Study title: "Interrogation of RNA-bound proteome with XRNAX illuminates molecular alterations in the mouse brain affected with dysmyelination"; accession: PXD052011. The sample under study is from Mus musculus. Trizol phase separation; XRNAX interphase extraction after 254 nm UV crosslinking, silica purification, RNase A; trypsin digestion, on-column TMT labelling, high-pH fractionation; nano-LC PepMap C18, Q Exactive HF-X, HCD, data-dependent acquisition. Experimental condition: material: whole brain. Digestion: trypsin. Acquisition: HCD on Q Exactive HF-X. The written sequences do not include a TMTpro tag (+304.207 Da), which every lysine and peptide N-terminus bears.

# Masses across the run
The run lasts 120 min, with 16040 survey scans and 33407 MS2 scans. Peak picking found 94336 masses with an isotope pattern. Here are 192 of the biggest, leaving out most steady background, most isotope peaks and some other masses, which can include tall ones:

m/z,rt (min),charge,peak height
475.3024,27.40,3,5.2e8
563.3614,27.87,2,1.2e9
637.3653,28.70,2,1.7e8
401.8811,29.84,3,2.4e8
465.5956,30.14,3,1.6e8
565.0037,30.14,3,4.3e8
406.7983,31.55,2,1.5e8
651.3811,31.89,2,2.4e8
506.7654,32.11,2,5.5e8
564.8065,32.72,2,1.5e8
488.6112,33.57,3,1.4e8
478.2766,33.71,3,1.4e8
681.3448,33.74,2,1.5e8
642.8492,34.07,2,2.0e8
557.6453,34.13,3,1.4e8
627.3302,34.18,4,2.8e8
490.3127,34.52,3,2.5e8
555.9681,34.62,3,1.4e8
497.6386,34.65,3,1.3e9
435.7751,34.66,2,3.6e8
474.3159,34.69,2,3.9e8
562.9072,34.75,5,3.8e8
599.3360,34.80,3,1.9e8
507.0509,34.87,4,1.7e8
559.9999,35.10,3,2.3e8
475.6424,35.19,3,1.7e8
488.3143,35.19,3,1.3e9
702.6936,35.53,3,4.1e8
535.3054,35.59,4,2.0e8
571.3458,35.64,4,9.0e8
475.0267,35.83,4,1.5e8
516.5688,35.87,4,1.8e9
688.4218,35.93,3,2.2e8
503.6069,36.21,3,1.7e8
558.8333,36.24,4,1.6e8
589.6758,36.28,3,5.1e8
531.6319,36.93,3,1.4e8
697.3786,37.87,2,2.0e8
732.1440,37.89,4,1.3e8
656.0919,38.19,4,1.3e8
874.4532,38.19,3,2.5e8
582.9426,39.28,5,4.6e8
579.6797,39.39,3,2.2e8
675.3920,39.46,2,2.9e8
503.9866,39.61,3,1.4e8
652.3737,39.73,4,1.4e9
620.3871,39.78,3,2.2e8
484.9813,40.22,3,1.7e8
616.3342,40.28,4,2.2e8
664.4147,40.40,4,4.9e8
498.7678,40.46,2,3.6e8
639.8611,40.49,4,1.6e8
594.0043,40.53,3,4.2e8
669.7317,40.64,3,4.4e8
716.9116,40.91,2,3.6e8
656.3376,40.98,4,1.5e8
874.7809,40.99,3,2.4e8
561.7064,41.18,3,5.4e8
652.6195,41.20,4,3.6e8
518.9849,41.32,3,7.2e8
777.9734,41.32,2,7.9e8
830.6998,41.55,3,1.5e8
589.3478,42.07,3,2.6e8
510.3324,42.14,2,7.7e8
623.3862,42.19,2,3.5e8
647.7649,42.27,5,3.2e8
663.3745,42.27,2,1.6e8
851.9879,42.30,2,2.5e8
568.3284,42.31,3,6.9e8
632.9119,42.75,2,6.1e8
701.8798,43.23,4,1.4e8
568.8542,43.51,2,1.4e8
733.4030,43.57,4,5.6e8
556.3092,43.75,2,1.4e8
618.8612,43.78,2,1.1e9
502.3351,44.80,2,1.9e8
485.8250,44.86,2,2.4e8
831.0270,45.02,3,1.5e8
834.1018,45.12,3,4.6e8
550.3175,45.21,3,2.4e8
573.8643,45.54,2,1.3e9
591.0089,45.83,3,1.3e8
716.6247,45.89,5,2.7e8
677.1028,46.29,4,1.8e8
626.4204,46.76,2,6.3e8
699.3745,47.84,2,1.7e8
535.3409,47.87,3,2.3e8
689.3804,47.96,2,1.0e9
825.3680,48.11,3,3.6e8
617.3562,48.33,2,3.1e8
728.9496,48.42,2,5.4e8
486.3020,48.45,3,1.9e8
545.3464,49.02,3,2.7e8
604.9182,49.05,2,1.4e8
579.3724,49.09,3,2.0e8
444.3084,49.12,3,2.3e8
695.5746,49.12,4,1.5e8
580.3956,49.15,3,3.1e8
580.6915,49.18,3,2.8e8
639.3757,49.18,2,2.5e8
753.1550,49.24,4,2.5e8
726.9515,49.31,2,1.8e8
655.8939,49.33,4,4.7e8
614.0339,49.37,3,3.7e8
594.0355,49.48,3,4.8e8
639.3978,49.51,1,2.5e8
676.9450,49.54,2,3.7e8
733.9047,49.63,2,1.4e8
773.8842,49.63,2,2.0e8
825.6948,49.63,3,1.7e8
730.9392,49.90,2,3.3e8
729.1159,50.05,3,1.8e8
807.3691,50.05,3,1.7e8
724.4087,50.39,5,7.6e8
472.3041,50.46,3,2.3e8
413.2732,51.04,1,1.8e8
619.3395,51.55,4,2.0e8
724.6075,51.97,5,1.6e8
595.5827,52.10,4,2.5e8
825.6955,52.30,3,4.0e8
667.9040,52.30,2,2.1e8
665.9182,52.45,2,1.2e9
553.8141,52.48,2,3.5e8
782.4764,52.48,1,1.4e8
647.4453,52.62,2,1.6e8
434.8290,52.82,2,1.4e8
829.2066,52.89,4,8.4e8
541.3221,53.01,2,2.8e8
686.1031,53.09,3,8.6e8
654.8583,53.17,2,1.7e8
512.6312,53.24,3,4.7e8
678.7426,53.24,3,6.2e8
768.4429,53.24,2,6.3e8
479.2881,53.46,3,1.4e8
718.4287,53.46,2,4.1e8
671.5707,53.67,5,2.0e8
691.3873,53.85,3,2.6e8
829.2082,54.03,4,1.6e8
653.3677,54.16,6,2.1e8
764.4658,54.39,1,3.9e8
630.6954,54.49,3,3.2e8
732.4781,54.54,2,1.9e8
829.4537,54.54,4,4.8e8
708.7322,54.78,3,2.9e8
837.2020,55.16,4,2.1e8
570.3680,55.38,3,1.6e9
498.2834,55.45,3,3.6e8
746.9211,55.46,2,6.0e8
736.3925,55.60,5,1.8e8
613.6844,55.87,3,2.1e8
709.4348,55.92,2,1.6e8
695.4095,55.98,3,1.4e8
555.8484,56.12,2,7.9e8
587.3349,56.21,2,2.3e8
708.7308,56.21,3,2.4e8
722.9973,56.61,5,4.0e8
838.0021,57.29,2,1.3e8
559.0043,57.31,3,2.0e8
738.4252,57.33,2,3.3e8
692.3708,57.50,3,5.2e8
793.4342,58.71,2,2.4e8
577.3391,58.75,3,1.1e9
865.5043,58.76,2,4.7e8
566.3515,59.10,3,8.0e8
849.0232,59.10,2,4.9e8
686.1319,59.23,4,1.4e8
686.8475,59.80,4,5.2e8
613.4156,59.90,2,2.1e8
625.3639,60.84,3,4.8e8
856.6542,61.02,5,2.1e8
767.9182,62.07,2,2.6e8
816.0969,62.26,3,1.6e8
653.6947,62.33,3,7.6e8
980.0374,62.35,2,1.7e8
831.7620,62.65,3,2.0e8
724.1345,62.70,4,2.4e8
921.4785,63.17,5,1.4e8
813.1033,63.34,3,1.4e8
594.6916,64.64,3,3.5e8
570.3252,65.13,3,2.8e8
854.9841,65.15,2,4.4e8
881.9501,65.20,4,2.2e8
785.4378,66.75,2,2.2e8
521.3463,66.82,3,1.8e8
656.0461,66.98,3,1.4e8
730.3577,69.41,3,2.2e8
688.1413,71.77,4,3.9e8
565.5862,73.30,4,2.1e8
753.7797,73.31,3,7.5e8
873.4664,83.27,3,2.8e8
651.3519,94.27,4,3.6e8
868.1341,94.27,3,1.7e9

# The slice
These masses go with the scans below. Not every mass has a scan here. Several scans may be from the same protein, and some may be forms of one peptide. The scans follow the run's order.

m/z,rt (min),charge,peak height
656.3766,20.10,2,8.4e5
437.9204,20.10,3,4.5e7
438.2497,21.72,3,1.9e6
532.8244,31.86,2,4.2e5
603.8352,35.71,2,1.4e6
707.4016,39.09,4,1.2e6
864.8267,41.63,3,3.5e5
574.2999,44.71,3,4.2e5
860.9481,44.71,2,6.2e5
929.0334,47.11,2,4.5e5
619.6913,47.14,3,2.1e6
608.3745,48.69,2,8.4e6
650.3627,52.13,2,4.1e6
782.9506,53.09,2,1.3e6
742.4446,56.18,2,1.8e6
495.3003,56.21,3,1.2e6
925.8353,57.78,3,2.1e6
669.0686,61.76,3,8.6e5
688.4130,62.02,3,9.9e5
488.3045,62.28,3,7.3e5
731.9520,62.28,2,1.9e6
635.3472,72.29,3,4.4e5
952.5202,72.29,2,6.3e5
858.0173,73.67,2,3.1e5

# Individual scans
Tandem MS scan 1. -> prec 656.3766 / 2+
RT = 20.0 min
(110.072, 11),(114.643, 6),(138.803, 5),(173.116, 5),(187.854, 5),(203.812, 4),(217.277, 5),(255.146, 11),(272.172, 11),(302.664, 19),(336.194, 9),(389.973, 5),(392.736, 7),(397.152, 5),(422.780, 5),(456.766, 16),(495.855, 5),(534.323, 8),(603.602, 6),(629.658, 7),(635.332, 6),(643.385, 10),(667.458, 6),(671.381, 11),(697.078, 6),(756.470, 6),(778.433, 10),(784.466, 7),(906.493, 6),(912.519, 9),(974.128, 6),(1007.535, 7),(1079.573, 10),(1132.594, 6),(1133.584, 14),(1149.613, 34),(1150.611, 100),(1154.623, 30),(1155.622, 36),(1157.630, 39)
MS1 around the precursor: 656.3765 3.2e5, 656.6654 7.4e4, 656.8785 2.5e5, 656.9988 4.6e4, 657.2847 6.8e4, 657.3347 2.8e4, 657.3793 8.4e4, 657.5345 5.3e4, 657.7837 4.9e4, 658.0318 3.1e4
Hits:
1. TQHIQQPR | 0.99
From: Death-associated protein 1 (Dap, Q91XC8)
What each peak is:
110.072 → Imm-H
255.146 → y2-17
272.172 → y2
392.736 → b4^2
456.766 → b5^2
534.323 → b2
643.385 → a3
671.381 → b3
756.470 → a4
778.433 → y6
784.466 → b4
906.493 → y7
912.519 → b5

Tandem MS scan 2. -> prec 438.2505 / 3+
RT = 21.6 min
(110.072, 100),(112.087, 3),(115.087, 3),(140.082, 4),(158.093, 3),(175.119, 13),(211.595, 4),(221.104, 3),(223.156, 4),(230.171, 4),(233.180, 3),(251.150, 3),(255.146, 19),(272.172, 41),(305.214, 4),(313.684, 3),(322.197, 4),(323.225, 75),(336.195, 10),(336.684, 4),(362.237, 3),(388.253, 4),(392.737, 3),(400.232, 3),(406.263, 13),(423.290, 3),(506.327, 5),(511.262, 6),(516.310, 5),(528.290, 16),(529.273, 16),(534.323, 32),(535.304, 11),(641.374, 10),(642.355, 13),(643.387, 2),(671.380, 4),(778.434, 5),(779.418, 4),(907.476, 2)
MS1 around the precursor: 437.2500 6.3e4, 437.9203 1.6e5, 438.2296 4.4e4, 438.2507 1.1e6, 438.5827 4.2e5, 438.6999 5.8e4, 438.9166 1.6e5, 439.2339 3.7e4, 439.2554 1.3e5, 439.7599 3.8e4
Compared with scan 1, the neutral mass is about 0.99 Da heavier. Recurring here: that scan's b2, b3, b4^2 and y2. Moved by the same mass: that scan's y6 to 779.418, y7 to 907.476.
Hits:
1. TQHIQ(deam)QPR | 0.85
2. TQHIQQ(deam)PR | 0.10
These differ only in where the modification sits.
From: Death-associated protein 1 (Dap, Q91XC8)
What each peak is (best match):
110.072 → Imm-H
112.087 → Imm-R-17
158.093 → y1-17
175.119 → y1
223.156 → int. HI-28
251.150 → int. HI
255.146 → y2-17
272.172 → y2
305.214 → whole tag
336.195 → b3^2
392.737 → b4^2
400.232 → y3
406.263 → b1
506.327 → a2
511.262 → y4-18
516.310 → b2-18
529.273 → y4
534.323 → b2
642.355 → y5
643.387 → a3
671.380 → b3
779.418 → y6
907.476 → y7

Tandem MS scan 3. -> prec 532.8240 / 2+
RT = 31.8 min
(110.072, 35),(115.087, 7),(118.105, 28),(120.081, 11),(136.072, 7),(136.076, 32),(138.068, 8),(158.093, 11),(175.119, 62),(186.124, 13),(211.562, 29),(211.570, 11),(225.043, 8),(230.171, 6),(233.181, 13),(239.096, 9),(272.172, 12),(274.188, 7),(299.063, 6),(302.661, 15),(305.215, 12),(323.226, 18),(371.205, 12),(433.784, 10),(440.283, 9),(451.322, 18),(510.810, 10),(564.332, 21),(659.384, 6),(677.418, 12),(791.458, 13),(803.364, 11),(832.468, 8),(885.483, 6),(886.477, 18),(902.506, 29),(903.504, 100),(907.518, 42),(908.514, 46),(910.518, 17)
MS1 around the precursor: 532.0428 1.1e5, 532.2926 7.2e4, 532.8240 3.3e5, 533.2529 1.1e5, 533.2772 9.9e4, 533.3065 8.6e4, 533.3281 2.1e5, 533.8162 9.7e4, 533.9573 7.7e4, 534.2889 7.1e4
Hits:
1. TTGINVR | 0.99
From: T-complex protein 1 subunit delta (Cct4, P80315)
What each peak is:
158.093 → y1-17
175.119 → y1
274.188 → y2
305.215 → whole tag
371.205 → y3-17
564.332 → b3
659.384 → y6
677.418 → b4
791.458 → b5

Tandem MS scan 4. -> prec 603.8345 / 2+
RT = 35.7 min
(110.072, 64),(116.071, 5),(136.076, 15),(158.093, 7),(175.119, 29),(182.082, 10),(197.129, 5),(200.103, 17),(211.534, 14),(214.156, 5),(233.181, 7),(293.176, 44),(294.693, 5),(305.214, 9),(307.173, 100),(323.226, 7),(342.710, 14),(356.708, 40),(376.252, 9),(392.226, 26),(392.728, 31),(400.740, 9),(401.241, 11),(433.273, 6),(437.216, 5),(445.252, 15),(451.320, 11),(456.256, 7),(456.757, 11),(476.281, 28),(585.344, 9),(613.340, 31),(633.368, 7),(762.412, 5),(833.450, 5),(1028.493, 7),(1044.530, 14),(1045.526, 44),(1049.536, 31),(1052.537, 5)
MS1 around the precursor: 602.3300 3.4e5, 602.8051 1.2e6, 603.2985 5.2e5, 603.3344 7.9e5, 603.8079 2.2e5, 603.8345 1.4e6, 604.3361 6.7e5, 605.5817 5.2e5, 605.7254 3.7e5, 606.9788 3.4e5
Hits:
1. AWAEAQAR | 0.90
From: LIM domain only 7 (Lmo7, A0AAQ4VMW3)
What each peak is:
158.093 → y1-17
175.119 → y1
305.214 → whole tag
376.252 → b1
445.252 → y4
633.368 → b3
762.412 → b4
833.450 → b5

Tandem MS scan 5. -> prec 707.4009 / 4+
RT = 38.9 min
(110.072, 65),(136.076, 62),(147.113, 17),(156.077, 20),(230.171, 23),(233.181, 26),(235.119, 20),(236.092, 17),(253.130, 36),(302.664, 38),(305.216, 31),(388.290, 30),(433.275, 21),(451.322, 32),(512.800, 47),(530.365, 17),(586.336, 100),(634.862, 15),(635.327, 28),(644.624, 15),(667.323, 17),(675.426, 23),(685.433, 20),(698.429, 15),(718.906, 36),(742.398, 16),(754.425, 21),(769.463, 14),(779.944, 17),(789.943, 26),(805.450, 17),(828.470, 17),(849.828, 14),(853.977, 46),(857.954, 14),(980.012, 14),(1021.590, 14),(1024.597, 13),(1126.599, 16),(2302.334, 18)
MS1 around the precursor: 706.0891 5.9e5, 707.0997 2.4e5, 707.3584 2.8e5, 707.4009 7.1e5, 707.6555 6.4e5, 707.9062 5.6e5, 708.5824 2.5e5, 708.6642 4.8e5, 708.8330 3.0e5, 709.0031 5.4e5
Hits:
1. GDKDFPPAAAQVAHQKPH | 0.99
From: Death-associated protein 1 (Dap, Q91XC8)
What each peak is:
110.072 → Imm-H
156.077 → y1
235.119 → y2-18
253.130 → y2
305.216 → whole tag
512.800 → b4^2
530.365 → int. KP
586.336 → b5^2
634.862 → b6^2
685.433 → y3
698.429 → int. HQK
718.906 → b8^2
754.425 → b9^2
769.463 → int. AHQK
779.944 → y12^2
789.943 → b10^2
828.470 → y13^2
853.977 → b11^2
1021.590 → y6
1024.597 → b4

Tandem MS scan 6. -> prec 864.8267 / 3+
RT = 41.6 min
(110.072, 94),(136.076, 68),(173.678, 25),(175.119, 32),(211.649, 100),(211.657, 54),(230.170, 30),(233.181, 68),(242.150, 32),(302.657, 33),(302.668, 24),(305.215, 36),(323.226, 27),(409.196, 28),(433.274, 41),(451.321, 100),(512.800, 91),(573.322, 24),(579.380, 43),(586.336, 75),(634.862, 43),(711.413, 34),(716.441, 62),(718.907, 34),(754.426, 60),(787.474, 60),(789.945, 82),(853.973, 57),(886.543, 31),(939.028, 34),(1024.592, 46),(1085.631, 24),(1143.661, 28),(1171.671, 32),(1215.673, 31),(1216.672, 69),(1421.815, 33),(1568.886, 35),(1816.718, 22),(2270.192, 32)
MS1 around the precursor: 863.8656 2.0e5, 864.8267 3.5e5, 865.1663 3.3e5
Compared with scan 5, this peptide measures about 234.12 Da lighter. Shared peaks include that scan's b4, b4^2, b5^2, b6^2, b8^2, b9^2, b10^2 and b11^2. Moved by the same mass, divided by the ion's charge: scan 5's y3 to 451.321 (y1 here), y6 to 787.474 (y4 here), y13^2 to 711.413 (y11^2 here).
Hits:
1. GDKDFPPAAAQVAHQK | 0.99
From: Death-associated protein 1 (Dap, Q91XC8)
What each peak is:
110.072 → Imm-H
305.215 → whole tag
451.321 → y1
512.800 → b4^2
579.380 → y2
586.336 → b5^2
634.862 → b6^2
711.413 → y11^2
716.441 → y3
718.907 → b8^2
754.426 → b9^2
787.474 → y4
789.945 → b10^2
853.973 → b11^2
886.543 → y5
939.028 → b13^2
1024.592 → b4
1085.631 → y7
1143.661 → a5
1171.671 → b5
1421.815 → y11
1568.886 → y12

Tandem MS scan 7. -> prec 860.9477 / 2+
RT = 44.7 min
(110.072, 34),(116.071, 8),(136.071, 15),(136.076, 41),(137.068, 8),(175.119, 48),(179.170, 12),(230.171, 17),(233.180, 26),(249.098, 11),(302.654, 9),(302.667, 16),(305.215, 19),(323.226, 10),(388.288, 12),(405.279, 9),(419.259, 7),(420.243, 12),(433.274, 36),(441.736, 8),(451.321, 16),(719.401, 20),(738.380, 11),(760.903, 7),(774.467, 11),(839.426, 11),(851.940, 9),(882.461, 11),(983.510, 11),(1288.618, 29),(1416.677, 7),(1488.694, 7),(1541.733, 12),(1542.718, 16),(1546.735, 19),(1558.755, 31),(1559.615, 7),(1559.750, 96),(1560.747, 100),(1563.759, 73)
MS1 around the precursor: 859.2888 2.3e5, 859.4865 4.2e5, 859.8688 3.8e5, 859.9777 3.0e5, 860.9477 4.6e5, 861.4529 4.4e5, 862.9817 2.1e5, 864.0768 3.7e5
Hits:
1. QGTQYTFSSIER | 0.90
From: FACT complex subunit SSRP1 (Ssrp1, Q08943)
What each peak is:
136.076 → Imm-Y
175.119 → y1
305.215 → whole tag
405.279 → a1
433.274 → b1
719.401 → b4
738.380 → y6
839.426 → y7
851.940 → precursor-18^2
882.461 → b5
983.510 → b6
1288.618 → y11

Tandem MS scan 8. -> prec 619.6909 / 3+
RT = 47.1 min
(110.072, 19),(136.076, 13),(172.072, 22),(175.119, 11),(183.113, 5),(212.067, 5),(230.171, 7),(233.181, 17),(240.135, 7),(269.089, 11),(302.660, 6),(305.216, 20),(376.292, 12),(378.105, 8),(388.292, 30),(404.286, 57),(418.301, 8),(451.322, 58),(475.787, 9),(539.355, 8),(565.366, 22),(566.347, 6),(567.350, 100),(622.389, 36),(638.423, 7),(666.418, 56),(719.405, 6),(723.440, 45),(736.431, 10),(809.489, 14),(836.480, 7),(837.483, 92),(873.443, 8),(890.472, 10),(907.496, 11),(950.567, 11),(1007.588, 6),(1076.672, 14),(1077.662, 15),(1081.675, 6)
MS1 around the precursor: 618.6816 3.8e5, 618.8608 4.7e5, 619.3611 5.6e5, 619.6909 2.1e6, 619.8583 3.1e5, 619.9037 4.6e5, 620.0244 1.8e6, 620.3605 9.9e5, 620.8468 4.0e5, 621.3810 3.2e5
Hits:
1. VYVGNLGNNGNK | 0.99
From: Serine/arginine-rich splicing factor 3 (Srsf3, P84104)
What each peak is:
136.076 → Imm-Y
172.072 → int. GN
305.216 → whole tag
376.292 → a1
404.286 → b1
451.322 → y1
539.355 → a2
565.366 → y2
567.350 → b2
622.389 → y3
638.423 → a3
666.418 → b3
719.405 → y4-17
723.440 → b4
736.431 → y4
809.489 → a5
837.483 → b5
890.472 → y6-17
907.496 → y6
950.567 → b6
1007.588 → b7

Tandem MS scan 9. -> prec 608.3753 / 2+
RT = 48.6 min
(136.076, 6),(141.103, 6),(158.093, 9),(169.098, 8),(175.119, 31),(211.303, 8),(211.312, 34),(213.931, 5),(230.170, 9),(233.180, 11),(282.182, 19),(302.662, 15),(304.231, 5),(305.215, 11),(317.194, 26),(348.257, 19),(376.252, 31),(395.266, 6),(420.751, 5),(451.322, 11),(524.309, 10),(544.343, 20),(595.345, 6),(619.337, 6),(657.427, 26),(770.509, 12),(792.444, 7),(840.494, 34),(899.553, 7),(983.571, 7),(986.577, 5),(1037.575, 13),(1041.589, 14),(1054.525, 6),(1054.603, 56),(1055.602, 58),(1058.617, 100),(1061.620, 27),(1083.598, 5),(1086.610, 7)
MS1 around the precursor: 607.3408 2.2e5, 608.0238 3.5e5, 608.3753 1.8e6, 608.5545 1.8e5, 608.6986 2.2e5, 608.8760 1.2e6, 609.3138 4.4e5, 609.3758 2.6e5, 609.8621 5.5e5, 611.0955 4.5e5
Hits:
1. APALLEAAR | 0.99
From: PiggyBac transposable element-derived protein 5 (Pgbd5, D3YZI9)
What each peak is:
158.093 → y1-17
175.119 → y1
282.182 → int. PAL
305.215 → whole tag
317.194 → y3
348.257 → a1
376.252 → b1
395.266 → int. PALL
420.751 → y8^2
524.309 → int. PALLE
544.343 → b3
595.345 → int. PALLEA
657.427 → b4
770.509 → b5
840.494 → y8
899.553 → b6

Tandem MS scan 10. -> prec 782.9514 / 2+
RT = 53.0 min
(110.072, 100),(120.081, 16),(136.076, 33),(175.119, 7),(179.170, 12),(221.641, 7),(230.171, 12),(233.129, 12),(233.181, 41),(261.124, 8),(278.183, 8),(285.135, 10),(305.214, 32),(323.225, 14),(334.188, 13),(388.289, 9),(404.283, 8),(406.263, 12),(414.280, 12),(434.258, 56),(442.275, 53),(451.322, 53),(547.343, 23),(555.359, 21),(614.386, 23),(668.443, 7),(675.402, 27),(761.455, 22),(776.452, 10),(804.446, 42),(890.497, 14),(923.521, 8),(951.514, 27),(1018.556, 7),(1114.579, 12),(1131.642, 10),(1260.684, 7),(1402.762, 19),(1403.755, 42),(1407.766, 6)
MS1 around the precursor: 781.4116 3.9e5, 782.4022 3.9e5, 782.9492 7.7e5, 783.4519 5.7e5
Hits:
1. ELQEFYK | 0.99
From: CD9 antigen (Cd9, P40240)
What each peak is:
120.081 → Imm-F
136.076 → Imm-Y
305.214 → whole tag
406.263 → a1
434.258 → b1
451.322 → y1
547.343 → b2
614.386 → y2
675.402 → b3
761.455 → y3
776.452 → a4
804.446 → b4
890.497 → y4
923.521 → a5
951.514 → b5
1018.556 → y5
1114.579 → b6
1131.642 → y6

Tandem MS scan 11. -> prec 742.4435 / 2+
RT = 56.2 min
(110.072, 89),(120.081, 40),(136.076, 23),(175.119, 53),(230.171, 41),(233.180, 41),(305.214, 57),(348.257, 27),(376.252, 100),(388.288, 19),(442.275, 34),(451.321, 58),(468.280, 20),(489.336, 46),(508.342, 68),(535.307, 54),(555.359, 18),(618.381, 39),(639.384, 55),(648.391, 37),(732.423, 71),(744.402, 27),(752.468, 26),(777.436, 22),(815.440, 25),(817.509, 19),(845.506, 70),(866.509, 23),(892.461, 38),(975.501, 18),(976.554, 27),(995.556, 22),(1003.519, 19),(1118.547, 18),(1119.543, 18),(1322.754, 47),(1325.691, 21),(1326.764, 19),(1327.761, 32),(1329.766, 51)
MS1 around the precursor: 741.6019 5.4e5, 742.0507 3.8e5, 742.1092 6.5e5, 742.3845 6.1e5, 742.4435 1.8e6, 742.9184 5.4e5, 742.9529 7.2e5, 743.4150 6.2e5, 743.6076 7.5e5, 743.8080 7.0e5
Hits:
1. AIENLMGK | 0.99
From: Remodeling and spacing factor 1 (Rsf1, E9PWW9)
What each peak is:
305.214 → whole tag
348.257 → a1
376.252 → b1
451.321 → y1
489.336 → b2
508.342 → y2
618.381 → b3
639.384 → y3
732.423 → b4
752.468 → y4
817.509 → a5
845.506 → b5
866.509 → y5
976.554 → b6
995.556 → y6

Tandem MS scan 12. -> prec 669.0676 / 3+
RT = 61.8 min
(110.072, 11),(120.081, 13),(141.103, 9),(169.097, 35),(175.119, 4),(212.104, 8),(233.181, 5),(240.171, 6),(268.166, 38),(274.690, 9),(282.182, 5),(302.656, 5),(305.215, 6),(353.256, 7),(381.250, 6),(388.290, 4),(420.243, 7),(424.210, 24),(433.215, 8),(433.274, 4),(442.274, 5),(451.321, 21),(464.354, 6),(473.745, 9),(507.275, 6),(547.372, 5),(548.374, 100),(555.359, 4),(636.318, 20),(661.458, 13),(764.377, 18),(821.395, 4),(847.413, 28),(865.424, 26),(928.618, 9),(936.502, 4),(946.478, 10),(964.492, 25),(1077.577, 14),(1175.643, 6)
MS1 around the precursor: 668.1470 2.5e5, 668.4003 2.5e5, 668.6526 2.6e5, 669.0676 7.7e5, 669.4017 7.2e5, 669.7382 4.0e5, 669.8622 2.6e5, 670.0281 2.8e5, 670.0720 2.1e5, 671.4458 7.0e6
Hits:
1. DSEQTVIPAVIPK | 0.99
From: Serine/threonine-protein kinase WNK1 (Wnk1, P83741)
What each peak is:
141.103 → int. PA-28
169.097 → int. PA
268.166 → int. PAV
274.690 → y2^2
282.182 → int. IPA
305.215 → whole tag
381.250 → int. VIPA
420.243 → b1
451.321 → y1
507.275 → b2
548.374 → y2
636.318 → b3
661.458 → y3
764.377 → b4
847.413 → b5-18
865.424 → b5
928.618 → y6
936.502 → a6
946.478 → b6-18
964.492 → b6
1077.577 → b7

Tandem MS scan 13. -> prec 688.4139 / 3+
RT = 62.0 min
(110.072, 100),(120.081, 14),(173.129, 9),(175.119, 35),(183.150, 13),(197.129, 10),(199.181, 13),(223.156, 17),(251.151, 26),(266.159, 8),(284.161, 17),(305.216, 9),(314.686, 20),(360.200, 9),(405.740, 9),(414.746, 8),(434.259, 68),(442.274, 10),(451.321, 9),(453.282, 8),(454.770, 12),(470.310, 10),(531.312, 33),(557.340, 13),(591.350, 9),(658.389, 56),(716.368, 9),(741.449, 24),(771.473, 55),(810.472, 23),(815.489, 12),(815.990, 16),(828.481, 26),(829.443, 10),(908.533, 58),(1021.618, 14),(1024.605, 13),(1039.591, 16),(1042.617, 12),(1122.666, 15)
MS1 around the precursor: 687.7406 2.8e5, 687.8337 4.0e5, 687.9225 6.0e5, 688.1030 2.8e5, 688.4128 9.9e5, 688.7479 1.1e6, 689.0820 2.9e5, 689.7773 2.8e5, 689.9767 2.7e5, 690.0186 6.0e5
Hits:
1. EPPLSLTIHLTSPVVR | 0.99
From: Interleukin enhancer-binding factor 3 (Ilf3, Q9Z1X4)
What each peak is:
110.072 → Imm-H
175.119 → y1
197.129 → int. PV
223.156 → int. IH-28
251.151 → int. IH
284.161 → int. SPV
305.216 → whole tag
434.259 → b1
453.282 → y4-17
454.770 → y8^2
470.310 → y4
531.312 → b2
557.340 → y5
658.389 → y6
741.449 → b4
771.473 → y7
810.472 → b5-18
815.489 → y15^2
815.990 → y15^2+i
828.481 → b5
908.533 → y8
1021.618 → y9
1024.605 → b7-18
1042.617 → b7
1122.666 → y10

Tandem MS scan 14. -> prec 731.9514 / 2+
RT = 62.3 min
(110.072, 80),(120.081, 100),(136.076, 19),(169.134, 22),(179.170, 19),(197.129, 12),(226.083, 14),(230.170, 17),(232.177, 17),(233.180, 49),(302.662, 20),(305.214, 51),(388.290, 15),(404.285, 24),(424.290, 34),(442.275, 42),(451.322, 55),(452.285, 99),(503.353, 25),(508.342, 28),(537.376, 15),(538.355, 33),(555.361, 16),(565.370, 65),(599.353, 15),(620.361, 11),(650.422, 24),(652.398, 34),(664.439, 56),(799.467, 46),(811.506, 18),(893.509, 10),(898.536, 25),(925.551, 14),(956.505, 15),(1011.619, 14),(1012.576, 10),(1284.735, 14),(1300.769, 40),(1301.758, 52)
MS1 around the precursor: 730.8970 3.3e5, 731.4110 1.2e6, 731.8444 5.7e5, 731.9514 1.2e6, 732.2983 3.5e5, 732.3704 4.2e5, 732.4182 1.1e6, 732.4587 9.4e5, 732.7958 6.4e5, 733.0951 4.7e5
Hits:
1. FIVFNSK | 0.98
From: Embigin (Emb, P21995) (or a close relative)
What each peak is:
120.081 → Imm-F
305.214 → whole tag
424.290 → a1
451.322 → y1
452.285 → b1
537.376 → a2
538.355 → y2
565.370 → b2
652.398 → y3
664.439 → b3
799.467 → y4
811.506 → b4
898.536 → y5
925.551 → b5
1011.619 → y6
1012.576 → b6

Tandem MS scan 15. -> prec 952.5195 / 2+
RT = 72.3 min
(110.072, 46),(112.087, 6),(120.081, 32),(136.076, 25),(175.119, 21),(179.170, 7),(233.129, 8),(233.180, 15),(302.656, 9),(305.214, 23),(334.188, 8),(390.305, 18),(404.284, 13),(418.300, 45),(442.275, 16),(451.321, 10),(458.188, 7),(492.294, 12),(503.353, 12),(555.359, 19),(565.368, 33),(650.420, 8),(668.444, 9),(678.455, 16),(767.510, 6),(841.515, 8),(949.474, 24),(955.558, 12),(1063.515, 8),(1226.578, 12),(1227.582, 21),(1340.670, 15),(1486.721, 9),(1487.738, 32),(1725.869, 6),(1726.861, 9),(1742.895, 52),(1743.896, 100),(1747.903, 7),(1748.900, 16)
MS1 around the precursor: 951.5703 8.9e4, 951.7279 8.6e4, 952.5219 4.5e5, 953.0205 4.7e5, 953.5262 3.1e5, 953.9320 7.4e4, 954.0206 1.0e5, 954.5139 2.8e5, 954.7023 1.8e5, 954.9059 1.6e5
Hits:
1. LFIYNPSSGEFLGR | 0.99
From: Sodium/potassium-transporting ATPase subunit beta-3 (Atp1b3, P97370)
What each peak is:
112.087 → Imm-R-17
120.081 → Imm-F
136.076 → Imm-Y
175.119 → y1
305.214 → whole tag
390.305 → a1
418.300 → b1
458.188 → int. PSSGE
492.294 → y4
565.368 → b2
678.455 → b3
841.515 → b4
949.474 → y9
955.558 → b5
1063.515 → y10
1226.578 → y11
1486.721 → y13

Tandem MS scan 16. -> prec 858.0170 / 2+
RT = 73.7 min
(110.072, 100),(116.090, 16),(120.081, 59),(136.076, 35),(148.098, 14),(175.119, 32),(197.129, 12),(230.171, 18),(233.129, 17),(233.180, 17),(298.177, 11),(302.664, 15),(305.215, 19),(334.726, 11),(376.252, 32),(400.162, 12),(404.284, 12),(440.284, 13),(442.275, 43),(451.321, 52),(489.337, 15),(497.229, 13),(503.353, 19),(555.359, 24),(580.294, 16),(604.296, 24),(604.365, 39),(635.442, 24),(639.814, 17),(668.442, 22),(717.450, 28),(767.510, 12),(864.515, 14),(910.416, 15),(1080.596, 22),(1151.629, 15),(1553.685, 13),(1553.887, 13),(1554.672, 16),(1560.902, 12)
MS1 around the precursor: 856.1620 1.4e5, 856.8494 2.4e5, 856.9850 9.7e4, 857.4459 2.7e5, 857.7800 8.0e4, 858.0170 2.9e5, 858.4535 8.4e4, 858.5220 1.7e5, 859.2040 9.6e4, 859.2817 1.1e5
Hits:
1. AIDLFTDAIK | 0.99
From: Hsc70-interacting protein (St13, Q99L47)
What each peak is:
120.081 → Imm-F
305.215 → whole tag
376.252 → b1
451.321 → y1
489.337 → b2
604.365 → b3
635.442 → y3
717.450 → b4
864.515 → b5
1080.596 → b7
1151.629 → b8

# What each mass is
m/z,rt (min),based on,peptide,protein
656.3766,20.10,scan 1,TQHIQQPR,Dap
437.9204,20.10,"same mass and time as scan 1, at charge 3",TQHIQQPR,Dap
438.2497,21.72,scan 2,TQHIQ(deam)QPR (site uncertain),Dap
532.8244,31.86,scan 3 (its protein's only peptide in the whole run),TTGINVR,Cct4 (rests on one peptide)
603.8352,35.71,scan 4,AWAEAQAR,Lmo7
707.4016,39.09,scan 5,GDKDFPPAAAQVAHQKPH,Dap
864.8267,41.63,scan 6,GDKDFPPAAAQVAHQK,Dap
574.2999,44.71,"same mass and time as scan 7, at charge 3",QGTQYTFSSIER,Ssrp1
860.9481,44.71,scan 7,QGTQYTFSSIER,Ssrp1
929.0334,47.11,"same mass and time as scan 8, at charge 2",VYVGNLGNNGNK,Srsf3
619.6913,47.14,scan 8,VYVGNLGNNGNK,Srsf3
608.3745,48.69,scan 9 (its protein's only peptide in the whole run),APALLEAAR,Pgbd5 (rests on one peptide)
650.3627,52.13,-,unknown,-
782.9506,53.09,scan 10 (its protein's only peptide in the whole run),ELQEFYK,Cd9 (rests on one peptide)
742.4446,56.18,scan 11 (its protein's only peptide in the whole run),AIENLMGK,Rsf1 (rests on one peptide)
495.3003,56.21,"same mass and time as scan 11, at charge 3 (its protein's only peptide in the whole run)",AIENLMGK,Rsf1 (rests on one peptide)
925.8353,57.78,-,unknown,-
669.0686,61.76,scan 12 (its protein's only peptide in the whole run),DSEQTVIPAVIPK,Wnk1 (rests on one peptide)
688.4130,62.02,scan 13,EPPLSLTIHLTSPVVR,Ilf3
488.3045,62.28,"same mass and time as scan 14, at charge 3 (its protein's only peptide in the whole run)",FIVFNSK,Emb (or a close relative) (rests on one peptide)
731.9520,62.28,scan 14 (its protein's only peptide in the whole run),FIVFNSK,Emb (or a close relative) (rests on one peptide)
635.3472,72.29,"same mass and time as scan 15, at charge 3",LFIYNPSSGEFLGR,Atp1b3
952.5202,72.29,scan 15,LFIYNPSSGEFLGR,Atp1b3
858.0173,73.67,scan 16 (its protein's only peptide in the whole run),AIDLFTDAIK,St13 (rests on one peptide)

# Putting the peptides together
- Scans 1, 2, 5 and 6: 3 peptides of Death-associated protein 1 (Dap, Q91XC8). These scans cover residues 66-83 and 94-101 of its 102 residues.